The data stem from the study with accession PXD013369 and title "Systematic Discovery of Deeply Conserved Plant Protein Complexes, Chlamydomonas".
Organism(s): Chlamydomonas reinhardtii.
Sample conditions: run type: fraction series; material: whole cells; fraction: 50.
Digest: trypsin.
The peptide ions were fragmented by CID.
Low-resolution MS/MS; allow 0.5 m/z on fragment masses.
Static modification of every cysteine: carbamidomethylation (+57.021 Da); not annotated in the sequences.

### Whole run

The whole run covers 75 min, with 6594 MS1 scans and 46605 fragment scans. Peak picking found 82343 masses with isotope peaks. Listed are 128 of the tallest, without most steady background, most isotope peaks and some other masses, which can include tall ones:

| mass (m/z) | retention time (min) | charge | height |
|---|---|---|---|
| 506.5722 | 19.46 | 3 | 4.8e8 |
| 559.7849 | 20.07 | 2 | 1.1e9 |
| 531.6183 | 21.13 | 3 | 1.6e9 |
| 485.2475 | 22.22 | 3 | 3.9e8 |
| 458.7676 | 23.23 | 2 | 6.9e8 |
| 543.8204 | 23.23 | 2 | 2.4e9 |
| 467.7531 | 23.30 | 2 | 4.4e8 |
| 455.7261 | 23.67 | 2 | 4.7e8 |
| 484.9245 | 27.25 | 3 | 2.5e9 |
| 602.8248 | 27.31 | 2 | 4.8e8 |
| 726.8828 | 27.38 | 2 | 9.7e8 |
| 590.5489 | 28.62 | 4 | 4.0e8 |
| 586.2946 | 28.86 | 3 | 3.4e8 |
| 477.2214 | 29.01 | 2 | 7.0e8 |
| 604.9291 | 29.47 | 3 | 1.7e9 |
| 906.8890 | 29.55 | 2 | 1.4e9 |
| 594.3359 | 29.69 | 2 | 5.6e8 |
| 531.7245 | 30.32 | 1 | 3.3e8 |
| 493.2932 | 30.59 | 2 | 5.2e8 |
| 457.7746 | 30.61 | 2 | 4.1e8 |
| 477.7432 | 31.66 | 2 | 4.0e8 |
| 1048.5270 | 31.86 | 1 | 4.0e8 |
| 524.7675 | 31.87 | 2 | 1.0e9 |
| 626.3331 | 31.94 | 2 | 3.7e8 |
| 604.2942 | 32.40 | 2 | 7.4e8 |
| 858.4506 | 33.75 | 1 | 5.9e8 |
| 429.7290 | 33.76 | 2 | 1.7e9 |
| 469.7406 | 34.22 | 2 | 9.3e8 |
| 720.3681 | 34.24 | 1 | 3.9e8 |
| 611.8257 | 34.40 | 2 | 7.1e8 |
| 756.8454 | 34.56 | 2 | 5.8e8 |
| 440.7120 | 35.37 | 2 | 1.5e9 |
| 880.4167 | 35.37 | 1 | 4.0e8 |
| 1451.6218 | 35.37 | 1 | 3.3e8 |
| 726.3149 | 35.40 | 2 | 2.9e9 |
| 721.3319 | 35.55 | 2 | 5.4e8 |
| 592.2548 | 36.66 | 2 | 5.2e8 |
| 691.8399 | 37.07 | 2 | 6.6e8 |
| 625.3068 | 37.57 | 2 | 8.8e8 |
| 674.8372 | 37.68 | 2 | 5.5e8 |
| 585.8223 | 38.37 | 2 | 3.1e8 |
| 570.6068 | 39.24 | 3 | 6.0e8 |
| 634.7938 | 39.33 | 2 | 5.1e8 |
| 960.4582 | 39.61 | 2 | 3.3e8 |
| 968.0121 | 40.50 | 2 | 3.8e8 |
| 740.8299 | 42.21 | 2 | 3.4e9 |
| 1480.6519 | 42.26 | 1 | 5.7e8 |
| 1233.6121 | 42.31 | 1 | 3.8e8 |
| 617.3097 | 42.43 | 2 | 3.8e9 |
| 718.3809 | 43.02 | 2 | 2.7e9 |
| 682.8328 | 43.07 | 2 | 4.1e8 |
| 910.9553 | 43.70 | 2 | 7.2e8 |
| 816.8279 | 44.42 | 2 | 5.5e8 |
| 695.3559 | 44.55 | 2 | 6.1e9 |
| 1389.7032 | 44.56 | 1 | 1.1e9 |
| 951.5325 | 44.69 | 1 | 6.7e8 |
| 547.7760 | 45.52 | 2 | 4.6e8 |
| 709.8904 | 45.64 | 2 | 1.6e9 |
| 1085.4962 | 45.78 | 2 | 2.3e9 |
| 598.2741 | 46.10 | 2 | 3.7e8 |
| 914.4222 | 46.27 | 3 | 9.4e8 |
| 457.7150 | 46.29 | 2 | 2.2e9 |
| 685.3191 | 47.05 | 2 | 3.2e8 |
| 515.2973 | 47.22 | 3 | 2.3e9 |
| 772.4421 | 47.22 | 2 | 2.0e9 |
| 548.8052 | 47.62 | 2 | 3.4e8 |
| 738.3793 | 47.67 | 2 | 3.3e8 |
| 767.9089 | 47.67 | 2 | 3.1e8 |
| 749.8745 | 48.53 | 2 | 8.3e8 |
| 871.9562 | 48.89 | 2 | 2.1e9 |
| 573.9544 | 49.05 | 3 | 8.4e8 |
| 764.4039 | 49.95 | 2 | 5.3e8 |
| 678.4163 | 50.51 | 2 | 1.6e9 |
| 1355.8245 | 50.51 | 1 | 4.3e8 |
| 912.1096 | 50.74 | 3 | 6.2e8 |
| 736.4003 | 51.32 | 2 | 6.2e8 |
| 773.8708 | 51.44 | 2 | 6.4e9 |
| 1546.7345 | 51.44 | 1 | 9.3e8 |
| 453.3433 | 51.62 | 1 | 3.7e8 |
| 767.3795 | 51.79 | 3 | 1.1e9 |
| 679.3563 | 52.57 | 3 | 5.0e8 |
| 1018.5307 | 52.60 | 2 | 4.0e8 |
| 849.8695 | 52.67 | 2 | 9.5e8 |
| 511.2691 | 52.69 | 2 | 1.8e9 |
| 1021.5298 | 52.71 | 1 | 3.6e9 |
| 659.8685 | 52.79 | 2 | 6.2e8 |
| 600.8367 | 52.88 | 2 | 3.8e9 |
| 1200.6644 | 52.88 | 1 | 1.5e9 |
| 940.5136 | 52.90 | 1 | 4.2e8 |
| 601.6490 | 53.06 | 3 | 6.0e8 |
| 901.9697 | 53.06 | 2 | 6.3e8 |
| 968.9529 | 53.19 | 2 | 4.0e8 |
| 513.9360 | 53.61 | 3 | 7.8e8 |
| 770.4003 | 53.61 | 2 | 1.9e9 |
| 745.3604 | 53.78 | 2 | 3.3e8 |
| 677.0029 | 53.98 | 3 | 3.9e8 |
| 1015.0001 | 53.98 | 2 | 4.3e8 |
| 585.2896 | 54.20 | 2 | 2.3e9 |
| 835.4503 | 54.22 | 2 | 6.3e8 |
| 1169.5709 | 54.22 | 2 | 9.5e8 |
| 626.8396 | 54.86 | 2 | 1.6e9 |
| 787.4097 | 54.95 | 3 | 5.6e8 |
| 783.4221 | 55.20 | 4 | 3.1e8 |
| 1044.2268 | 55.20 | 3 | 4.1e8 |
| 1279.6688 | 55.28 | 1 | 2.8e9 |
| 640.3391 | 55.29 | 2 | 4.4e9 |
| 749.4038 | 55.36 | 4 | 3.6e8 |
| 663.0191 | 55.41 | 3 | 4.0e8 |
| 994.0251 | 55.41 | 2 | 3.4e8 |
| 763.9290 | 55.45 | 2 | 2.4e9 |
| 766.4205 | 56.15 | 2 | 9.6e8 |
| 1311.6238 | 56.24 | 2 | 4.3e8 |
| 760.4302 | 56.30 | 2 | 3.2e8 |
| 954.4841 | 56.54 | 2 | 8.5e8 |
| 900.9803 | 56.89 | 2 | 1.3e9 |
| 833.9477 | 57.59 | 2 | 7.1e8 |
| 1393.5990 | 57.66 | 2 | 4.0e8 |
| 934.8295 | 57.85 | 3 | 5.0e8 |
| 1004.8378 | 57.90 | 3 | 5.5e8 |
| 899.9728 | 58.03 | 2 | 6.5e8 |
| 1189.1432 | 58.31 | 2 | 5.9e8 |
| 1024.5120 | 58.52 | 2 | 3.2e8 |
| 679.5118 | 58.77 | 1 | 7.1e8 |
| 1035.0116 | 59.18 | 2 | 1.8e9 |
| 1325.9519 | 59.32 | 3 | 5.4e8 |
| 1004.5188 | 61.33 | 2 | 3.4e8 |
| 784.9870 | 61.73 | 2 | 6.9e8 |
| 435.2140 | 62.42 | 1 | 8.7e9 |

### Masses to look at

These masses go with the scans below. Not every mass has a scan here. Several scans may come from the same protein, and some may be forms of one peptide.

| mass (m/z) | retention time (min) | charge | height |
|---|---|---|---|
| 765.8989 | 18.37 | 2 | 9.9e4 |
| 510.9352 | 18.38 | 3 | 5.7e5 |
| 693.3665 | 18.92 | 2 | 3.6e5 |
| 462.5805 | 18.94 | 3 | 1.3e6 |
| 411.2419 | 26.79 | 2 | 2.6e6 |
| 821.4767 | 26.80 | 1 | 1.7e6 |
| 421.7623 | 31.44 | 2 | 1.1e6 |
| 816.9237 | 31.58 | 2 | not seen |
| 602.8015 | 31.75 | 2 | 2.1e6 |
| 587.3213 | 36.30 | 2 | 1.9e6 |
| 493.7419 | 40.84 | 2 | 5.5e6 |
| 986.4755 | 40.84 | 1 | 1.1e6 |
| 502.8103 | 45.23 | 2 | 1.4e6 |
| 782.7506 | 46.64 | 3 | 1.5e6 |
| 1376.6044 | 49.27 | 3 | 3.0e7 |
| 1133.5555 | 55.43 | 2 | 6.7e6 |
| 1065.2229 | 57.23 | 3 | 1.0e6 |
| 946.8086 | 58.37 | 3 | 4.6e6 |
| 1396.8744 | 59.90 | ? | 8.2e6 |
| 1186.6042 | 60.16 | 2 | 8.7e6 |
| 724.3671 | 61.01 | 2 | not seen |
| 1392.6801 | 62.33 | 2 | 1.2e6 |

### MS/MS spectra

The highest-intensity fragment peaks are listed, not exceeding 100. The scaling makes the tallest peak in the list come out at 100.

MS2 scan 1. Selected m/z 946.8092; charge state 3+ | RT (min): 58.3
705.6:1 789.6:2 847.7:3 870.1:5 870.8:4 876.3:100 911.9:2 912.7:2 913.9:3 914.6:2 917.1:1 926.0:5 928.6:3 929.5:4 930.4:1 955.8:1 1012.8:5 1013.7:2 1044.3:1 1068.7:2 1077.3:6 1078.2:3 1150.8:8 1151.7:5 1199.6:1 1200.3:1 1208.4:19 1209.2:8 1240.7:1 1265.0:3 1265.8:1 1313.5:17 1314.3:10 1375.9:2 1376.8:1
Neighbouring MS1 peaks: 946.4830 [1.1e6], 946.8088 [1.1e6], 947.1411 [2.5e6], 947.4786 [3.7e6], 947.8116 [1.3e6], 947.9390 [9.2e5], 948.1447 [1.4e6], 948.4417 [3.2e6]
What each peak is: y16 2+ 847.7; y19 2+ 1012.8; y20 2+ 1077.3; y21 2+ 1150.8; y22 2+ 1208.4; y23 2+ 1265.0; y24 2+ 1313.5; y24 3+ 876.3; y25 3+ 913.9; b8 929.5; b18 2+ 928.6; b8 isotope 930.4
Candidate peptides:
1. VNPIDFENSEGNLGLANALMDHLINK: 0.90

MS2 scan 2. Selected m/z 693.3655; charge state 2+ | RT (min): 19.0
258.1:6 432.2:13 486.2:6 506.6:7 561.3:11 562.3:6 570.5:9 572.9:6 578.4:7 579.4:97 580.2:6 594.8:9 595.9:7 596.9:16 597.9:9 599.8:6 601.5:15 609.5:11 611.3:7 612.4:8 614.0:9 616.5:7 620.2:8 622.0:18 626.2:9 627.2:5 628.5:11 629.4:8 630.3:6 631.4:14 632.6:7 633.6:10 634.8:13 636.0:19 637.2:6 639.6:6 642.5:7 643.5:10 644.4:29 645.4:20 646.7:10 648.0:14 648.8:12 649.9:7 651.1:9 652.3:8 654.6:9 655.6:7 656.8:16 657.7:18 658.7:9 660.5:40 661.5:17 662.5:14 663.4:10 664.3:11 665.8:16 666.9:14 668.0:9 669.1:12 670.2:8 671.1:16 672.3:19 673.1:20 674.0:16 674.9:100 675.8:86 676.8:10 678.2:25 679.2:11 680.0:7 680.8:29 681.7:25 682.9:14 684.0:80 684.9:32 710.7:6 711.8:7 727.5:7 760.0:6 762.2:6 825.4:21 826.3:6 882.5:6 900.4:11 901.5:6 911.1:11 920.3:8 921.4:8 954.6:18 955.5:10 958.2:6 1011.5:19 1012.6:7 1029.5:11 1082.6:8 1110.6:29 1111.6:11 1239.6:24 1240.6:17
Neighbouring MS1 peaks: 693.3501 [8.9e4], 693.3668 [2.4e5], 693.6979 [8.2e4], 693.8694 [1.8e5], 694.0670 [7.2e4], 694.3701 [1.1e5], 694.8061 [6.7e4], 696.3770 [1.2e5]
What each peak is: y4 432.2; y5 561.3; y8 900.4; y10 2+ 579.4; b4 486.2; b7 825.4; b8 954.6; b9 1011.5; b10 1110.6; b11 1239.6; y2-H2O 258.1; y8-H2O 882.5; a10 1082.6; p-H2O 2+ 684.0; b7 isotope 826.3; y8 isotope 901.5; b8 isotope 955.5; b9 isotope 1012.6; b10 isotope 1111.6; b11 isotope 1240.6
Candidate peptides:
1. VETRPLEEGVEK: 0.99

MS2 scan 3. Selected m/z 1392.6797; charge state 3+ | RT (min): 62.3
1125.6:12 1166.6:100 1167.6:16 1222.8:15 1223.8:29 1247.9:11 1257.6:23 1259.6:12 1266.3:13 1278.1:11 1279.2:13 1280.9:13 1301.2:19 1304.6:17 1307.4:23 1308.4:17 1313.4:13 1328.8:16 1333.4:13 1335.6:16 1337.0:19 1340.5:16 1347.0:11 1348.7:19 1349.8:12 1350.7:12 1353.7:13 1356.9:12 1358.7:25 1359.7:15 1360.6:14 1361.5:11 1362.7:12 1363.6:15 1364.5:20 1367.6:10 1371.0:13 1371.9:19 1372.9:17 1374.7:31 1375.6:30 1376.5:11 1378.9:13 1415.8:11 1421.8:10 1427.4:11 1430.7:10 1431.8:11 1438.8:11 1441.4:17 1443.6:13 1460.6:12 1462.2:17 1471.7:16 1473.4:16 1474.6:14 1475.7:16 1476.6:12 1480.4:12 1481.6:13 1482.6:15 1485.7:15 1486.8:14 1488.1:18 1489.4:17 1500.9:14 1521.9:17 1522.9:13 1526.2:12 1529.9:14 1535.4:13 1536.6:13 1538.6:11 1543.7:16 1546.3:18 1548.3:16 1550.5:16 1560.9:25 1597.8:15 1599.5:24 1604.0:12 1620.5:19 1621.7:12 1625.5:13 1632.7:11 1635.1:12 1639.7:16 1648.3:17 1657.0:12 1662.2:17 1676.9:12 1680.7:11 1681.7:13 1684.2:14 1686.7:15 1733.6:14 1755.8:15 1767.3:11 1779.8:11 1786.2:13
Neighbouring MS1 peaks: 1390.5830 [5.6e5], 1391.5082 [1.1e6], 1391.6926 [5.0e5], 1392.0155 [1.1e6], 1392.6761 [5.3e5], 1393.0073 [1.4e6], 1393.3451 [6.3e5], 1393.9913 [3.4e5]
What each peak is: none made
Candidate peptides: no confident match

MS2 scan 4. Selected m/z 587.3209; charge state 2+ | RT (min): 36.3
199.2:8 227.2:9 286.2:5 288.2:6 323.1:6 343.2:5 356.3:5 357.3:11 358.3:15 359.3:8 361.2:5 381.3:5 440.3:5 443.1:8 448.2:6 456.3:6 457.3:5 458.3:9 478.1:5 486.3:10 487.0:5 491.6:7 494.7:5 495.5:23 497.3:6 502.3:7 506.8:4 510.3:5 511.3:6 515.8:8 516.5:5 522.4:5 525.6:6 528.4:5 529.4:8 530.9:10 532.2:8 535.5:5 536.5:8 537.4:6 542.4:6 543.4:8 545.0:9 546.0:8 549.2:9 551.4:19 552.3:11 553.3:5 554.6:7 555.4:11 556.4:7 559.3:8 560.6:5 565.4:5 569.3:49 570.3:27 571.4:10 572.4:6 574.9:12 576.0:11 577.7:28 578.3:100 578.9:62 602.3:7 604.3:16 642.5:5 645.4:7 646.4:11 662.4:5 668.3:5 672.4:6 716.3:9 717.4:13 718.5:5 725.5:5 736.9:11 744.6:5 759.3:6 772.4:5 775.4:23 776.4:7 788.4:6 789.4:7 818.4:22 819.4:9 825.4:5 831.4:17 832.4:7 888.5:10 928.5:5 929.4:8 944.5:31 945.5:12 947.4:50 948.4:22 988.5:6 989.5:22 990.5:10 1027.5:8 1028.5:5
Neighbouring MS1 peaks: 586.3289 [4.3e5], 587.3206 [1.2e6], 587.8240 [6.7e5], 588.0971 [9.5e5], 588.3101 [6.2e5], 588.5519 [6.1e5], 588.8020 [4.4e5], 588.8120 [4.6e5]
What each peak is: y3 361.2; y5 604.3; y6 717.4; y7 818.4; y8 947.4; y9 2+ 530.9; b2 227.2; b3 356.3; b8 928.5; b9 1027.5; y3-H2O 343.2; y8-H2O 929.4; a2 199.2; p-H2O 2+ 578.3; y6 isotope 718.5; y7 isotope 819.4; y8 isotope 948.4; b9 isotope 1028.5
Candidate peptides:
1. LLETLNEDVK: 0.99

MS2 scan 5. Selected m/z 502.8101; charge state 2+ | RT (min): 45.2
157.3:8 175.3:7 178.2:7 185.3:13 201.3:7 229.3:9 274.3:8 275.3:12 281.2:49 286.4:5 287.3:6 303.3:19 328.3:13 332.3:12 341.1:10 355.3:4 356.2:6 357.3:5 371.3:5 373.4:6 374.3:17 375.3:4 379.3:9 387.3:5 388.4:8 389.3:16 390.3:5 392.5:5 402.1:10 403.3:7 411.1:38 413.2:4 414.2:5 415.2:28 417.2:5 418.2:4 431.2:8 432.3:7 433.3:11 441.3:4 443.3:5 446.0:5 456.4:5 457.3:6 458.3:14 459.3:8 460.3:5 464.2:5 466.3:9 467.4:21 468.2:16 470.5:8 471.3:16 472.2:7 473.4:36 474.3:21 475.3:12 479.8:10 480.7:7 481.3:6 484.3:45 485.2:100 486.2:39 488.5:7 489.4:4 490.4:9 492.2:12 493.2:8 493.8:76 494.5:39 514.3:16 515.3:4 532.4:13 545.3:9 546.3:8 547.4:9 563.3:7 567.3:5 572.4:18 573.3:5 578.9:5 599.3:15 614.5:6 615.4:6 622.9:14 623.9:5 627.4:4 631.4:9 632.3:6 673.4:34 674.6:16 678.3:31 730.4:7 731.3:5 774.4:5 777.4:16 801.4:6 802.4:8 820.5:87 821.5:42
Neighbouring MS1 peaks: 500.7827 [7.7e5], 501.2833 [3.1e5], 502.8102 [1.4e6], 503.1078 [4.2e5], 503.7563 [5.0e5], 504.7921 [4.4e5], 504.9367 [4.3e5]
What each peak is: y3 275.3; y4 374.3; y5 473.4; y6 572.4; y7 673.4; y8 820.5; y8 2+ 411.1; y9 2+ 467.4; b2 185.3; b3 332.3; b4 433.3; b5 532.4; b6 631.4; b7 730.4; b8 801.4; y4-H2O 356.2; y8-H2O 802.4; b4-H2O 415.2; b5-H2O 514.3; a2 157.3; p-H2O 2+ 493.8; y4 isotope 375.3; b5-H2O isotope 515.3; y6 isotope 573.3; y7 isotope 674.6; y8 isotope 821.5
Candidate peptides:
1. ALFTVVVAGK: 0.99

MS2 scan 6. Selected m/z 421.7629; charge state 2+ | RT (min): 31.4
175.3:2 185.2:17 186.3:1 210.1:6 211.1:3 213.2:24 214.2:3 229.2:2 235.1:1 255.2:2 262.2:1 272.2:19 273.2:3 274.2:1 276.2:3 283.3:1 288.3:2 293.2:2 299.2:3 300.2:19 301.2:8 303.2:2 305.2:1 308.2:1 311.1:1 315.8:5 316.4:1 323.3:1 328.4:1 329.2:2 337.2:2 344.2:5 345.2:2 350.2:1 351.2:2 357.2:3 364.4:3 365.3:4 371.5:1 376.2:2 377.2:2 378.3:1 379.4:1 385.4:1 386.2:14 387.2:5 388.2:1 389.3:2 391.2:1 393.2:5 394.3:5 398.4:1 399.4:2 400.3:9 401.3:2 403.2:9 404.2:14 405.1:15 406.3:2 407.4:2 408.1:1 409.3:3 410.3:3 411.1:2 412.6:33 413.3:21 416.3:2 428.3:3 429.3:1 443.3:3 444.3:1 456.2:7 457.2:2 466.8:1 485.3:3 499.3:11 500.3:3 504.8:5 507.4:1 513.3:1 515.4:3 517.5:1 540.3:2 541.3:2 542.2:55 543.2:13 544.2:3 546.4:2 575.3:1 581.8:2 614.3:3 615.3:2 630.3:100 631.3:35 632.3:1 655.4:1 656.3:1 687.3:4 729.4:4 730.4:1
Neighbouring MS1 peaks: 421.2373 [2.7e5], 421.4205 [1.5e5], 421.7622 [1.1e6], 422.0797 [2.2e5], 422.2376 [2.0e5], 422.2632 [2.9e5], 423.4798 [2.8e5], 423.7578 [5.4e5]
What each peak is: y3 301.2; y4 400.3; y5 499.3; y6 630.3; y7 729.4; b2 213.2; b3 344.2; b4 443.3; b5 542.2; a2 185.2; p-H2O 2+ 412.6; y4 isotope 401.3; b4 isotope 444.3; y5 isotope 500.3; b5 isotope 543.2; y6 isotope 631.3; y7 isotope 730.4
Candidate peptides:
1. IVMVVPGK: 0.95

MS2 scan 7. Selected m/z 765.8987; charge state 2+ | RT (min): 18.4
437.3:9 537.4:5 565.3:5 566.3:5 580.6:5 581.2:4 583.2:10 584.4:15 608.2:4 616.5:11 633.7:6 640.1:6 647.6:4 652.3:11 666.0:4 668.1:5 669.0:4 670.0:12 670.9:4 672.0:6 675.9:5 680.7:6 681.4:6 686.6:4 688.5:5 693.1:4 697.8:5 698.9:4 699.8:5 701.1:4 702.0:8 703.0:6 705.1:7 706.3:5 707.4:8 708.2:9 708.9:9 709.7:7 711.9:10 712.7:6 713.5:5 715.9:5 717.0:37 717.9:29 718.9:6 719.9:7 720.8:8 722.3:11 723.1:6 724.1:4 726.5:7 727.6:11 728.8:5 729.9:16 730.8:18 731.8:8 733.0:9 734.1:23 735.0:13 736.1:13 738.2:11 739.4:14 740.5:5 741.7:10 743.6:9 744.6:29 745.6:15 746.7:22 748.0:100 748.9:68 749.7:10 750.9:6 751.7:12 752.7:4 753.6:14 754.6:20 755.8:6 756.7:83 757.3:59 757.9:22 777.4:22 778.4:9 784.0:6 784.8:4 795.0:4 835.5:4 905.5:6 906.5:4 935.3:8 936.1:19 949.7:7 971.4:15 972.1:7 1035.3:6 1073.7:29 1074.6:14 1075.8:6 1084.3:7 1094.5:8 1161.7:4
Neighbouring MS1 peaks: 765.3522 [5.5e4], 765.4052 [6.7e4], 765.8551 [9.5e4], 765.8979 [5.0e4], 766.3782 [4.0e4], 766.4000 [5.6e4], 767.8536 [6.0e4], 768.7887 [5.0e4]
What each peak is: y3 437.3; y7 777.4; y10 1073.7; y12 2+ 616.5; b8 754.6; b12 1094.5; p-H2O 2+ 756.7; b8 isotope 755.8; y7 isotope 778.4; y10 isotope 1074.6
Candidate peptides:
1. VAEASPAKPAGDVYR: 0.98

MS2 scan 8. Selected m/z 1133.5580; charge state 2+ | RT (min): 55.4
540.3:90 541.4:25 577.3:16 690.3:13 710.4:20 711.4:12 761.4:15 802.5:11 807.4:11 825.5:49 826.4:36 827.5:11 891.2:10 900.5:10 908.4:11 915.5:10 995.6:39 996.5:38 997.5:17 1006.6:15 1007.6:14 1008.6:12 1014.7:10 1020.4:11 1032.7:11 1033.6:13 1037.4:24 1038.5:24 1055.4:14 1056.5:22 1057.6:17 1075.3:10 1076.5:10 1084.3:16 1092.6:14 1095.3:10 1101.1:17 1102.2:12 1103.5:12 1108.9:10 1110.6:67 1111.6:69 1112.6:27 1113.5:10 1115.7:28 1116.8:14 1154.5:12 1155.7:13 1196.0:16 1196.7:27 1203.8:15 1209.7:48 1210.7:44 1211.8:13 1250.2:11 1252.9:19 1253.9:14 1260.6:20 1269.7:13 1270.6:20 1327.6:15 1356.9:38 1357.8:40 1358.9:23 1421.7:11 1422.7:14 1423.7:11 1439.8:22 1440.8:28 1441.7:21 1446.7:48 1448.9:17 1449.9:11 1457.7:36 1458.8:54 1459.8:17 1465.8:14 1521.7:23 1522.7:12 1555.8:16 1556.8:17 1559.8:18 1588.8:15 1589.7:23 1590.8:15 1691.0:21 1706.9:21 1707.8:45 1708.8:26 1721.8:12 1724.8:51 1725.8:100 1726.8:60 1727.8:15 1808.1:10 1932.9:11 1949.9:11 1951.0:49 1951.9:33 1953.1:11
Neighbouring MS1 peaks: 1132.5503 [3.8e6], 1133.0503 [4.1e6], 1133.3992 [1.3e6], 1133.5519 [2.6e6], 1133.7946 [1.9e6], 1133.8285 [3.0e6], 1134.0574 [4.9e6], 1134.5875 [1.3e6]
What each peak is: y5 540.3; y7 710.4; y8 825.5; y10 995.6; y11 1110.6; y12 1209.7; y13 1356.9; y14 1457.7; y15 1588.8; y19 2+ 1032.7; b8 908.4; b9 1055.4; b10 1154.5; b11 1269.7; b16 1724.8; b18 1949.9; y11-H2O 1092.6; y14-NH3 1440.8; b9-H2O 1037.4; b9-NH3 1038.5; b13-H2O 1421.7; b13-NH3 1422.7; b16-H2O 1706.9; b18-NH3 1932.9; b7 or y8-H2O 807.4; b13 or y14-H2O 1439.8; y5 isotope 541.4; y7 isotope 711.4; y12 isotope 1210.7; y13 isotope 1357.8; b13-NH3 isotope 1423.7; y14-NH3 isotope 1441.7
Candidate peptides:
1. VTQESMMTFVDGIDGLPQPAK at M+2: 0.99

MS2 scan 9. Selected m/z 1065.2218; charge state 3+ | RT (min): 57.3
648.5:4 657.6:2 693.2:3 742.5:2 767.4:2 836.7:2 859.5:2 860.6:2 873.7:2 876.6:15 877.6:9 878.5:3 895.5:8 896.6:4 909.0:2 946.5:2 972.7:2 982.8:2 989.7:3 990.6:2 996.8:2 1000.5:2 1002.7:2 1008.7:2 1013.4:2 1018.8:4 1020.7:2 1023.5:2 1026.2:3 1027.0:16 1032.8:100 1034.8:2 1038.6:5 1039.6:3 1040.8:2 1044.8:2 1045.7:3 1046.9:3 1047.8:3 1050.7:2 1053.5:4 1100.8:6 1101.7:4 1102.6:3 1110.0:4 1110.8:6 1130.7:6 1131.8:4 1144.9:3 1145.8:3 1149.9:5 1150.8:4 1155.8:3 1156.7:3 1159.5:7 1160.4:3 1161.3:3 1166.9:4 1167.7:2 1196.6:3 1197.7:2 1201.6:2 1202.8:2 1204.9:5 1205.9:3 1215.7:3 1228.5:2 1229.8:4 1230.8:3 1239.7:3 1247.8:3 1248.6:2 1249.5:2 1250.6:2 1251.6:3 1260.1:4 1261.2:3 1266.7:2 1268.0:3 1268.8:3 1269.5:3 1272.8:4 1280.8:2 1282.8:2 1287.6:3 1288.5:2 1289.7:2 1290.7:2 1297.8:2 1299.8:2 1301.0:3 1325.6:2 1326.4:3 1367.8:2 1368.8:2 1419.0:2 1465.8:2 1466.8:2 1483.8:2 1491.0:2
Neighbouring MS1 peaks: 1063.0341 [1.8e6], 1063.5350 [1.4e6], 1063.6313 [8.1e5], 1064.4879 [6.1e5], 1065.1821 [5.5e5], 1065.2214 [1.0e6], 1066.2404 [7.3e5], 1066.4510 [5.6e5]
What each peak is: y10 1130.7; y11 1229.8; y13 1491.0; y10 isotope 1131.8; y11 isotope 1230.8
Candidate peptides:
1. AVGESVDKPLEYYHNNFVGTVILLEVMR at M+1: 0.55

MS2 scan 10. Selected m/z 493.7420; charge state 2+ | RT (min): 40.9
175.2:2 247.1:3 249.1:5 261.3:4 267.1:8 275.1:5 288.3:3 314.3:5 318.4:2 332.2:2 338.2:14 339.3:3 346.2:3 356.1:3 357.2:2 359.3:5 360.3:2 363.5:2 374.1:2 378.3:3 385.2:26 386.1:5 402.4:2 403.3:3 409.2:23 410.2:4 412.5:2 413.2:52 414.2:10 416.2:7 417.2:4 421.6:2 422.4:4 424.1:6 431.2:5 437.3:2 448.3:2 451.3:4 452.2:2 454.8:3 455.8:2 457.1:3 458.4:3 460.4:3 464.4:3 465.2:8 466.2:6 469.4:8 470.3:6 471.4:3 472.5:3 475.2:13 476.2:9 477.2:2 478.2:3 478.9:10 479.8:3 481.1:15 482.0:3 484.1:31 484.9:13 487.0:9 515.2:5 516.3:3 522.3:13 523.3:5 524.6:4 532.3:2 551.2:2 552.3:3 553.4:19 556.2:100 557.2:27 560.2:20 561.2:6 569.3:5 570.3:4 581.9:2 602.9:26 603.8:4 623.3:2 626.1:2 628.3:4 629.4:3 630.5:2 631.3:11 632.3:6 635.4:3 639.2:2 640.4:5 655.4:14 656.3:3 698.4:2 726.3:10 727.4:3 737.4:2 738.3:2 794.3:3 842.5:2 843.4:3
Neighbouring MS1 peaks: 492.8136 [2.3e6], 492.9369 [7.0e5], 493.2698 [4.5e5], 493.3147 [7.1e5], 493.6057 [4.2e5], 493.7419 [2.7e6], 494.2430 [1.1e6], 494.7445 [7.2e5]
What each peak is: y2 338.2; y3 409.2; y4 556.2; y5 655.4; y6 726.3; b3 332.2; b4 431.2; b4-H2O 413.2; b5-H2O 560.2; b6-H2O 631.3; b7-H2O 794.3; p-H2O 2+ 484.9; y3 isotope 410.2; b4-H2O isotope 414.2; y4 isotope 557.2; b5-H2O isotope 561.2; b6-H2O isotope 632.3; y5 isotope 656.3; y6 isotope 727.4
Candidate peptides:
1. EMAVFAYR: 0.98

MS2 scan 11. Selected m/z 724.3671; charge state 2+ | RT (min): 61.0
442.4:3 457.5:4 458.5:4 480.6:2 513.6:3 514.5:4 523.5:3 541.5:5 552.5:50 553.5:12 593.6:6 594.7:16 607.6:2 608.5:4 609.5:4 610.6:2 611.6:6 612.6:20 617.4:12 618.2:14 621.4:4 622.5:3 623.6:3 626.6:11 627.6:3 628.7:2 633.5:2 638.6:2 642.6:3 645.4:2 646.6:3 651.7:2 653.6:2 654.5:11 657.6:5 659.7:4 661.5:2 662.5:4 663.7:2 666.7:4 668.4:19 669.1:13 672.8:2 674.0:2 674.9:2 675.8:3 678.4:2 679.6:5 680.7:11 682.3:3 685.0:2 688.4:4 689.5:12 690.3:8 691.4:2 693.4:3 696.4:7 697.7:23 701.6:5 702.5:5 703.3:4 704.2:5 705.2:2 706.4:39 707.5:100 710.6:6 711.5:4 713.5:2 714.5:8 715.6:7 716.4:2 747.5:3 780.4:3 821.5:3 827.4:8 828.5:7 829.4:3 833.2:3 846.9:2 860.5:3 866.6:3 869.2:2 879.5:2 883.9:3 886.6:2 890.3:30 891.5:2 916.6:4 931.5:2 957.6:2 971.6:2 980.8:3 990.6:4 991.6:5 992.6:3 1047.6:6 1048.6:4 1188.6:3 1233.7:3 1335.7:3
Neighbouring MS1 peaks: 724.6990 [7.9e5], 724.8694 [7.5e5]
What each peak is: y6 714.5; y7 827.4; y8 990.6; y9 1047.6; y10 1233.7; y10 2+ 617.4; b7 821.5; b9 991.6; y6-H2O 696.4; a6 706.4; b9 isotope 992.6; y9 isotope 1048.6
Candidate peptides:
1. DVWGYISLGYFK: 0.90

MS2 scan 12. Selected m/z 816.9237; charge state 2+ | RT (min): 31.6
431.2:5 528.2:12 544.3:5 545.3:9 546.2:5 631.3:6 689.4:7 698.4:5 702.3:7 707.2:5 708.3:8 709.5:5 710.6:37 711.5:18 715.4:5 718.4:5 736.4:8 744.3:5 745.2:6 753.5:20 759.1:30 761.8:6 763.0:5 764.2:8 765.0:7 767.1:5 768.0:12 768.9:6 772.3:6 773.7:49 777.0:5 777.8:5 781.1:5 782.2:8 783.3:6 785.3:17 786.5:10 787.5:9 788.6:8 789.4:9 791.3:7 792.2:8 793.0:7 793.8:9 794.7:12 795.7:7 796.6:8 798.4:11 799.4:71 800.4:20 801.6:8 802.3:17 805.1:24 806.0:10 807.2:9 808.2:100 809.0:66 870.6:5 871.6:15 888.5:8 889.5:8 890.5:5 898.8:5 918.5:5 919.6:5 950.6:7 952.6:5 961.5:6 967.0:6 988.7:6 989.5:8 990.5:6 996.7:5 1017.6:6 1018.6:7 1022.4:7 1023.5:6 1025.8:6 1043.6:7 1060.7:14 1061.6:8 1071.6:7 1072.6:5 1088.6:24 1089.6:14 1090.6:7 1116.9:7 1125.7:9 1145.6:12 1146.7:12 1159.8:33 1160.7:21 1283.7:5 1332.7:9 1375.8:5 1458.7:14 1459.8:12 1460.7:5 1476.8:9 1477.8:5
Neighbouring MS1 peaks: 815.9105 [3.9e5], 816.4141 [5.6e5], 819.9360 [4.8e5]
What each peak is: y5 545.3; y7 715.4; y10 1043.6; y13 2+ 710.6; y14 1476.8; b6 718.4; b8 918.5; b9 989.5; b10 1088.6; b11 1145.6; b14 1458.7; y5-NH3 528.2; y7-NH3 698.4; b10-NH3 1071.6; p-H2O 2+ 808.2; b9 isotope 990.5; b10-NH3 isotope 1072.6; b10 isotope 1089.6; b14 isotope 1459.8; y14 isotope 1477.8
Candidate peptides:
1. RGYNVQSLAVGPSER: 0.99

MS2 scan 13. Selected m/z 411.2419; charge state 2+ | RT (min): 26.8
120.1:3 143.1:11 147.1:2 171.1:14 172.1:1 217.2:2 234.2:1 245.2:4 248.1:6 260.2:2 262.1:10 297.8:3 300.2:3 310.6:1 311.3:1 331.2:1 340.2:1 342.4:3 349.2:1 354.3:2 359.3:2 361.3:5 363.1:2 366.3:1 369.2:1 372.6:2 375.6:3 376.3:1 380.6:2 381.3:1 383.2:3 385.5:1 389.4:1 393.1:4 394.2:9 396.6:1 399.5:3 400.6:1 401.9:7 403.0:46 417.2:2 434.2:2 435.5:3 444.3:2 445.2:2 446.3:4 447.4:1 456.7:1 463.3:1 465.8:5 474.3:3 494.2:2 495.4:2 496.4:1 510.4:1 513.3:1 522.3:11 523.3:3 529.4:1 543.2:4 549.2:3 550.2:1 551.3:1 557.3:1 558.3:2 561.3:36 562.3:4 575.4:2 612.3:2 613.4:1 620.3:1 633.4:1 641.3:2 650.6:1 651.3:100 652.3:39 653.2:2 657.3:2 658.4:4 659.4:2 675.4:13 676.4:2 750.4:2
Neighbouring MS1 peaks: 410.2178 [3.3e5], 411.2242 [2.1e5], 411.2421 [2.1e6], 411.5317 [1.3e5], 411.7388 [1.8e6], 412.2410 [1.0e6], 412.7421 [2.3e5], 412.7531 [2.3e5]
What each peak is: y1 147.1; y3 359.3; y4 522.3; y4 2+ 262.1; y5 651.3; y6 750.4; b2 171.1; b3 300.2; b5 562.3; b6 675.4; b4-H2O 445.2; b6-H2O 657.3; a2 143.1; y4 isotope 523.3; y5 isotope 652.3; b6 isotope 676.4
Candidate peptides:
1. AVEYVLK: 0.98

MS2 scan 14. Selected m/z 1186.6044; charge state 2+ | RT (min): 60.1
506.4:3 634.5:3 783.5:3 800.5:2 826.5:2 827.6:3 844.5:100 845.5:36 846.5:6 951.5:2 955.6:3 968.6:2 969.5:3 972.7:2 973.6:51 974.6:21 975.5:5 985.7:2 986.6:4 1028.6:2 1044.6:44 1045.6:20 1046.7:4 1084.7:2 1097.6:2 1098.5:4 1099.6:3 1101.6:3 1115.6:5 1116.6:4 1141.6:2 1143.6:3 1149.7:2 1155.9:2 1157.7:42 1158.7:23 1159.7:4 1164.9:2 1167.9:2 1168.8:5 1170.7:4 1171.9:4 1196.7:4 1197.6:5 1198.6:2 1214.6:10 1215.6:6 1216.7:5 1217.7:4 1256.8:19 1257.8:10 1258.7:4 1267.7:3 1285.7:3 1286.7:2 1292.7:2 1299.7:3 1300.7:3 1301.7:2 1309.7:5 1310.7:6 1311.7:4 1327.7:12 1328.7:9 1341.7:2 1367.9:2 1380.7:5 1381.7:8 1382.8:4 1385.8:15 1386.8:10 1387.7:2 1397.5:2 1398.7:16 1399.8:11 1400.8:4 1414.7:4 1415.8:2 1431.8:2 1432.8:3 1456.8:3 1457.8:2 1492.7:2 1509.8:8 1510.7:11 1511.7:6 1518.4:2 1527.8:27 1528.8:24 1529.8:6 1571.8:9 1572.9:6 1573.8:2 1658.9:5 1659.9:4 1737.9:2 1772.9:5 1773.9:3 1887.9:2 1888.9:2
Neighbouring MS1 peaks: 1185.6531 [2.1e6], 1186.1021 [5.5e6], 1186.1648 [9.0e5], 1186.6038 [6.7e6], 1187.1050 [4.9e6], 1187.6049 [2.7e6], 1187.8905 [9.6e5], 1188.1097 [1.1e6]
What each peak is: y4 506.4; y5 634.5; y7 844.5; y8 973.6; y9 1044.6; y10 1157.7; y11 1256.8; y12 1385.8; y13 1571.8; y14 1658.9; y15 1772.9; y16 1887.9; b8 800.5; b9 986.6; b10 1115.6; b11 1214.6; b12 1327.7; b13 1398.7; b14 1527.8; b16 1737.9; y7-H2O 826.5; y7-NH3 827.6; y8-H2O 955.6; y12-H2O 1367.9; b8-NH3 783.5; b9-H2O 968.6; b9-NH3 969.5; b10-H2O 1097.6; b10-NH3 1098.5; b11-H2O 1196.7; b11-NH3 1197.6; b12-H2O 1309.7; b12-NH3 1310.7; b13-H2O 1380.7; b13-NH3 1381.7; b14-H2O 1509.8; b14-NH3 1510.7; a12 1299.7; y7 isotope 845.5; y8 isotope 974.6; y9 isotope 1045.6; b10-NH3 isotope 1099.6; b10 isotope 1116.6; y10 isotope 1158.7; b11-NH3 isotope 1198.6; b11 isotope 1215.6; y11 isotope 1257.8; b12-NH3 isotope 1311.7; b12 isotope 1328.7; b13-NH3 isotope 1382.8; y12 isotope 1386.8; b13 isotope 1399.8; b14-NH3 isotope 1511.7; b14 isotope 1528.8; y13 isotope 1572.9; y14 isotope 1659.9; y15 isotope 1773.9; y16 isotope 1888.9
Candidate peptides:
1. LAADLDNSWEVLAEPIQTVMR at M+1: 0.99

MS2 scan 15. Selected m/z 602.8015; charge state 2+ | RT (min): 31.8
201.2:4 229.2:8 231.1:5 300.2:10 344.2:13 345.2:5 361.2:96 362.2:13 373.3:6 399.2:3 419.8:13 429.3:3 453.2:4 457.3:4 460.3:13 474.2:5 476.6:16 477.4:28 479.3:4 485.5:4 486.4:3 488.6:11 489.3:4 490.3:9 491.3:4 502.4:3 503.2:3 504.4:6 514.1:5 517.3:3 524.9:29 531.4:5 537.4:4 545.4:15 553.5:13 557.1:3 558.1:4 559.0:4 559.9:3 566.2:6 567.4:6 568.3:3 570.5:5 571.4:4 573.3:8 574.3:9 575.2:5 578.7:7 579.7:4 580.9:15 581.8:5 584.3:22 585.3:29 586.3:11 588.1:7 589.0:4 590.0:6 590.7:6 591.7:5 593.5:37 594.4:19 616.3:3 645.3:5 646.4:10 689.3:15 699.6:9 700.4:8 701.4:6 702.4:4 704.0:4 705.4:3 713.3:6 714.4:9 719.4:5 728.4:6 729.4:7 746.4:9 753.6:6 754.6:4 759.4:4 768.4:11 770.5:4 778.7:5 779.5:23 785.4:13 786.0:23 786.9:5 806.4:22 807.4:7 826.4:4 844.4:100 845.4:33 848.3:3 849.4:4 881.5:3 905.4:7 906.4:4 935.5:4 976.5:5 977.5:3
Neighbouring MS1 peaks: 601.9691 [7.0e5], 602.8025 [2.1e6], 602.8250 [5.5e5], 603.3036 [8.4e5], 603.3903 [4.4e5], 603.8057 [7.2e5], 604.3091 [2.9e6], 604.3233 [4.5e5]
What each peak is: y2 361.2; y5 719.4; y6 806.4; y7 905.4; y8 976.5; y9 2+ 545.4; b2 229.2; b3 300.2; b4 399.2; b7 729.4; b8 844.4; y2-NH3 344.2; b8-H2O 826.4; a2 201.2; p-H2O 2+ 593.5; y2 isotope 362.2; y6 isotope 807.4; b8 isotope 845.4; y7 isotope 906.4; y8 isotope 977.5
Candidate peptides:
1. DLAVSDKDWR: 0.99

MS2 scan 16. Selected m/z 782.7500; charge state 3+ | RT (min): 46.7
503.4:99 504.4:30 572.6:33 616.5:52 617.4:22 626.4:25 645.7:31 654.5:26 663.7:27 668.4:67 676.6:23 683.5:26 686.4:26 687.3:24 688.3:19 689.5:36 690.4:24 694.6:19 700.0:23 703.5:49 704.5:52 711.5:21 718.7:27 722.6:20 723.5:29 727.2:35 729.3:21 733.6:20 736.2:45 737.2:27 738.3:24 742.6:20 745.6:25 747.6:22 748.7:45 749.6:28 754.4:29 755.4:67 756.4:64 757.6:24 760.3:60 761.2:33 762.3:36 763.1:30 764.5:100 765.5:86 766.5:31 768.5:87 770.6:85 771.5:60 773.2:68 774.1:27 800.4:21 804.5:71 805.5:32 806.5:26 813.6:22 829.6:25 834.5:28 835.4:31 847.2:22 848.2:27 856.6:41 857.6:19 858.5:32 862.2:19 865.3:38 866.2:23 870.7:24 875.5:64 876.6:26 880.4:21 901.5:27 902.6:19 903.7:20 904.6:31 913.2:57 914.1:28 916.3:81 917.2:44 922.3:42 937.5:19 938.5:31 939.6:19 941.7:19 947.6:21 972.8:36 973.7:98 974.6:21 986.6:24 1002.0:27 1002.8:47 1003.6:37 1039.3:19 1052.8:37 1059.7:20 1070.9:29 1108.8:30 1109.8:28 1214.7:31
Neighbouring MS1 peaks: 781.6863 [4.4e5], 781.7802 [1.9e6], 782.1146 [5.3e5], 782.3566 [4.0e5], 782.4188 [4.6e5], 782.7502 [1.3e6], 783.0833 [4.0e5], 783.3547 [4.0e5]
What each peak is: y4 503.4; y5 616.5; y6 703.5; y7 804.5; y8 875.5; y13 2+ 694.6; y20 2+ 1052.8; b8 901.5; b11 2+ 572.6; b12 1214.7; b14 2+ 736.2; b18 2+ 922.3; b20 2+ 1039.3; y9-NH3 986.6; y4 isotope 504.4; y5 isotope 617.4; y7 isotope 805.5; y8 isotope 876.6; b8 isotope 902.6
Candidate peptides:
1. KLTPANYIGNAAQQATSLPHHL at M+1: 0.98

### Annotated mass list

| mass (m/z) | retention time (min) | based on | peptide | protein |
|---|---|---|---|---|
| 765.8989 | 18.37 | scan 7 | VAEASPAKPAGDVYR | ACT domain-containing protein (A0A2K3E8D8) |
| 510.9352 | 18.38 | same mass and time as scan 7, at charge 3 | VAEASPAKPAGDVYR | ACT domain-containing protein (A0A2K3E8D8) |
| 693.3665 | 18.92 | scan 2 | VETRPLEEGVEK | ACT domain-containing protein (A0A2K3E8D8) |
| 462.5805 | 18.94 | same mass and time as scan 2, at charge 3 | VETRPLEEGVEK | ACT domain-containing protein (A0A2K3E8D8) |
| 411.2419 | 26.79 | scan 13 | AVEYVLK | Adenylosuccinate lyase (A0A2K3CZ88) |
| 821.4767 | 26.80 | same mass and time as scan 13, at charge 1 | AVEYVLK | Adenylosuccinate lyase (A0A2K3CZ88) |
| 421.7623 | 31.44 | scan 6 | IVMVVPGK | ACT domain-containing protein (A0A2K3E8D8) |
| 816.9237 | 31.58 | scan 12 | RGYNVQSLAVGPSER | ACT domain-containing protein (A0A2K3E8D8) |
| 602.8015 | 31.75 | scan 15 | DLAVSDKDWR | UDP-glucose 4-epimerase (A8J9S9) |
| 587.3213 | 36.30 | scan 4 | LLETLNEDVK | IFT81 |
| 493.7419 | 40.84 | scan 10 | EMAVFAYR | Adenylosuccinate lyase (A0A2K3CZ88) |
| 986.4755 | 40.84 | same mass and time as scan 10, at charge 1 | EMAVFAYR | Adenylosuccinate lyase (A0A2K3CZ88) |
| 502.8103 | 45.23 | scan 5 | ALFTVVVAGK | ACT domain-containing protein (A0A2K3E8D8) |
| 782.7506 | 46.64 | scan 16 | KLTPANYIGNAAQQATSLPHHL at M+1 | Adenylosuccinate lyase (A0A2K3CZ88) |
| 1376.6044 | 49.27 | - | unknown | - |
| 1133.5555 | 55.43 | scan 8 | VTQESMMTFVDGIDGLPQPAK at M+2 | Adenylosuccinate lyase (A0A2K3CZ88) |
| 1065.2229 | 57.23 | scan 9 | AVGESVDKPLEYYHNNFVGTVILLEVMR at M+1 (uncertain) | UDP-glucose 4-epimerase (A8J9S9), if the peptide is right |
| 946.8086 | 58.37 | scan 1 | VNPIDFENSEGNLGLANALMDHLINK | Adenylosuccinate lyase (A0A2K3CZ88) |
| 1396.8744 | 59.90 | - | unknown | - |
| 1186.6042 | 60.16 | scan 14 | LAADLDNSWEVLAEPIQTVMR at M+1 | Adenylosuccinate lyase (A0A2K3CZ88) |
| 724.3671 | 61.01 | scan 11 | DVWGYISLGYFK | Adenylosuccinate lyase (A0A2K3CZ88) |
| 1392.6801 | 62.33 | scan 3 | unknown | - |

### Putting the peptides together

- Scans 1, 8, 10, 11, 13, 14 and 16: 7 peptides of Adenylosuccinate lyase (CHLRE_13g565450v5, A0A2K3CZ88). These scans cover residues 158-164, 246-253, 337-348, 365-390, 437-457, 477-497 and 502-523 of its 523 residues.
- Scans 2, 5, 6, 7 and 12: 5 peptides of ACT domain-containing protein (CHLRE_01g055453v5, A0A2K3E8D8). These scans cover residues 52-78, 118-127, 338-352 and 358-365 of its 492 residues.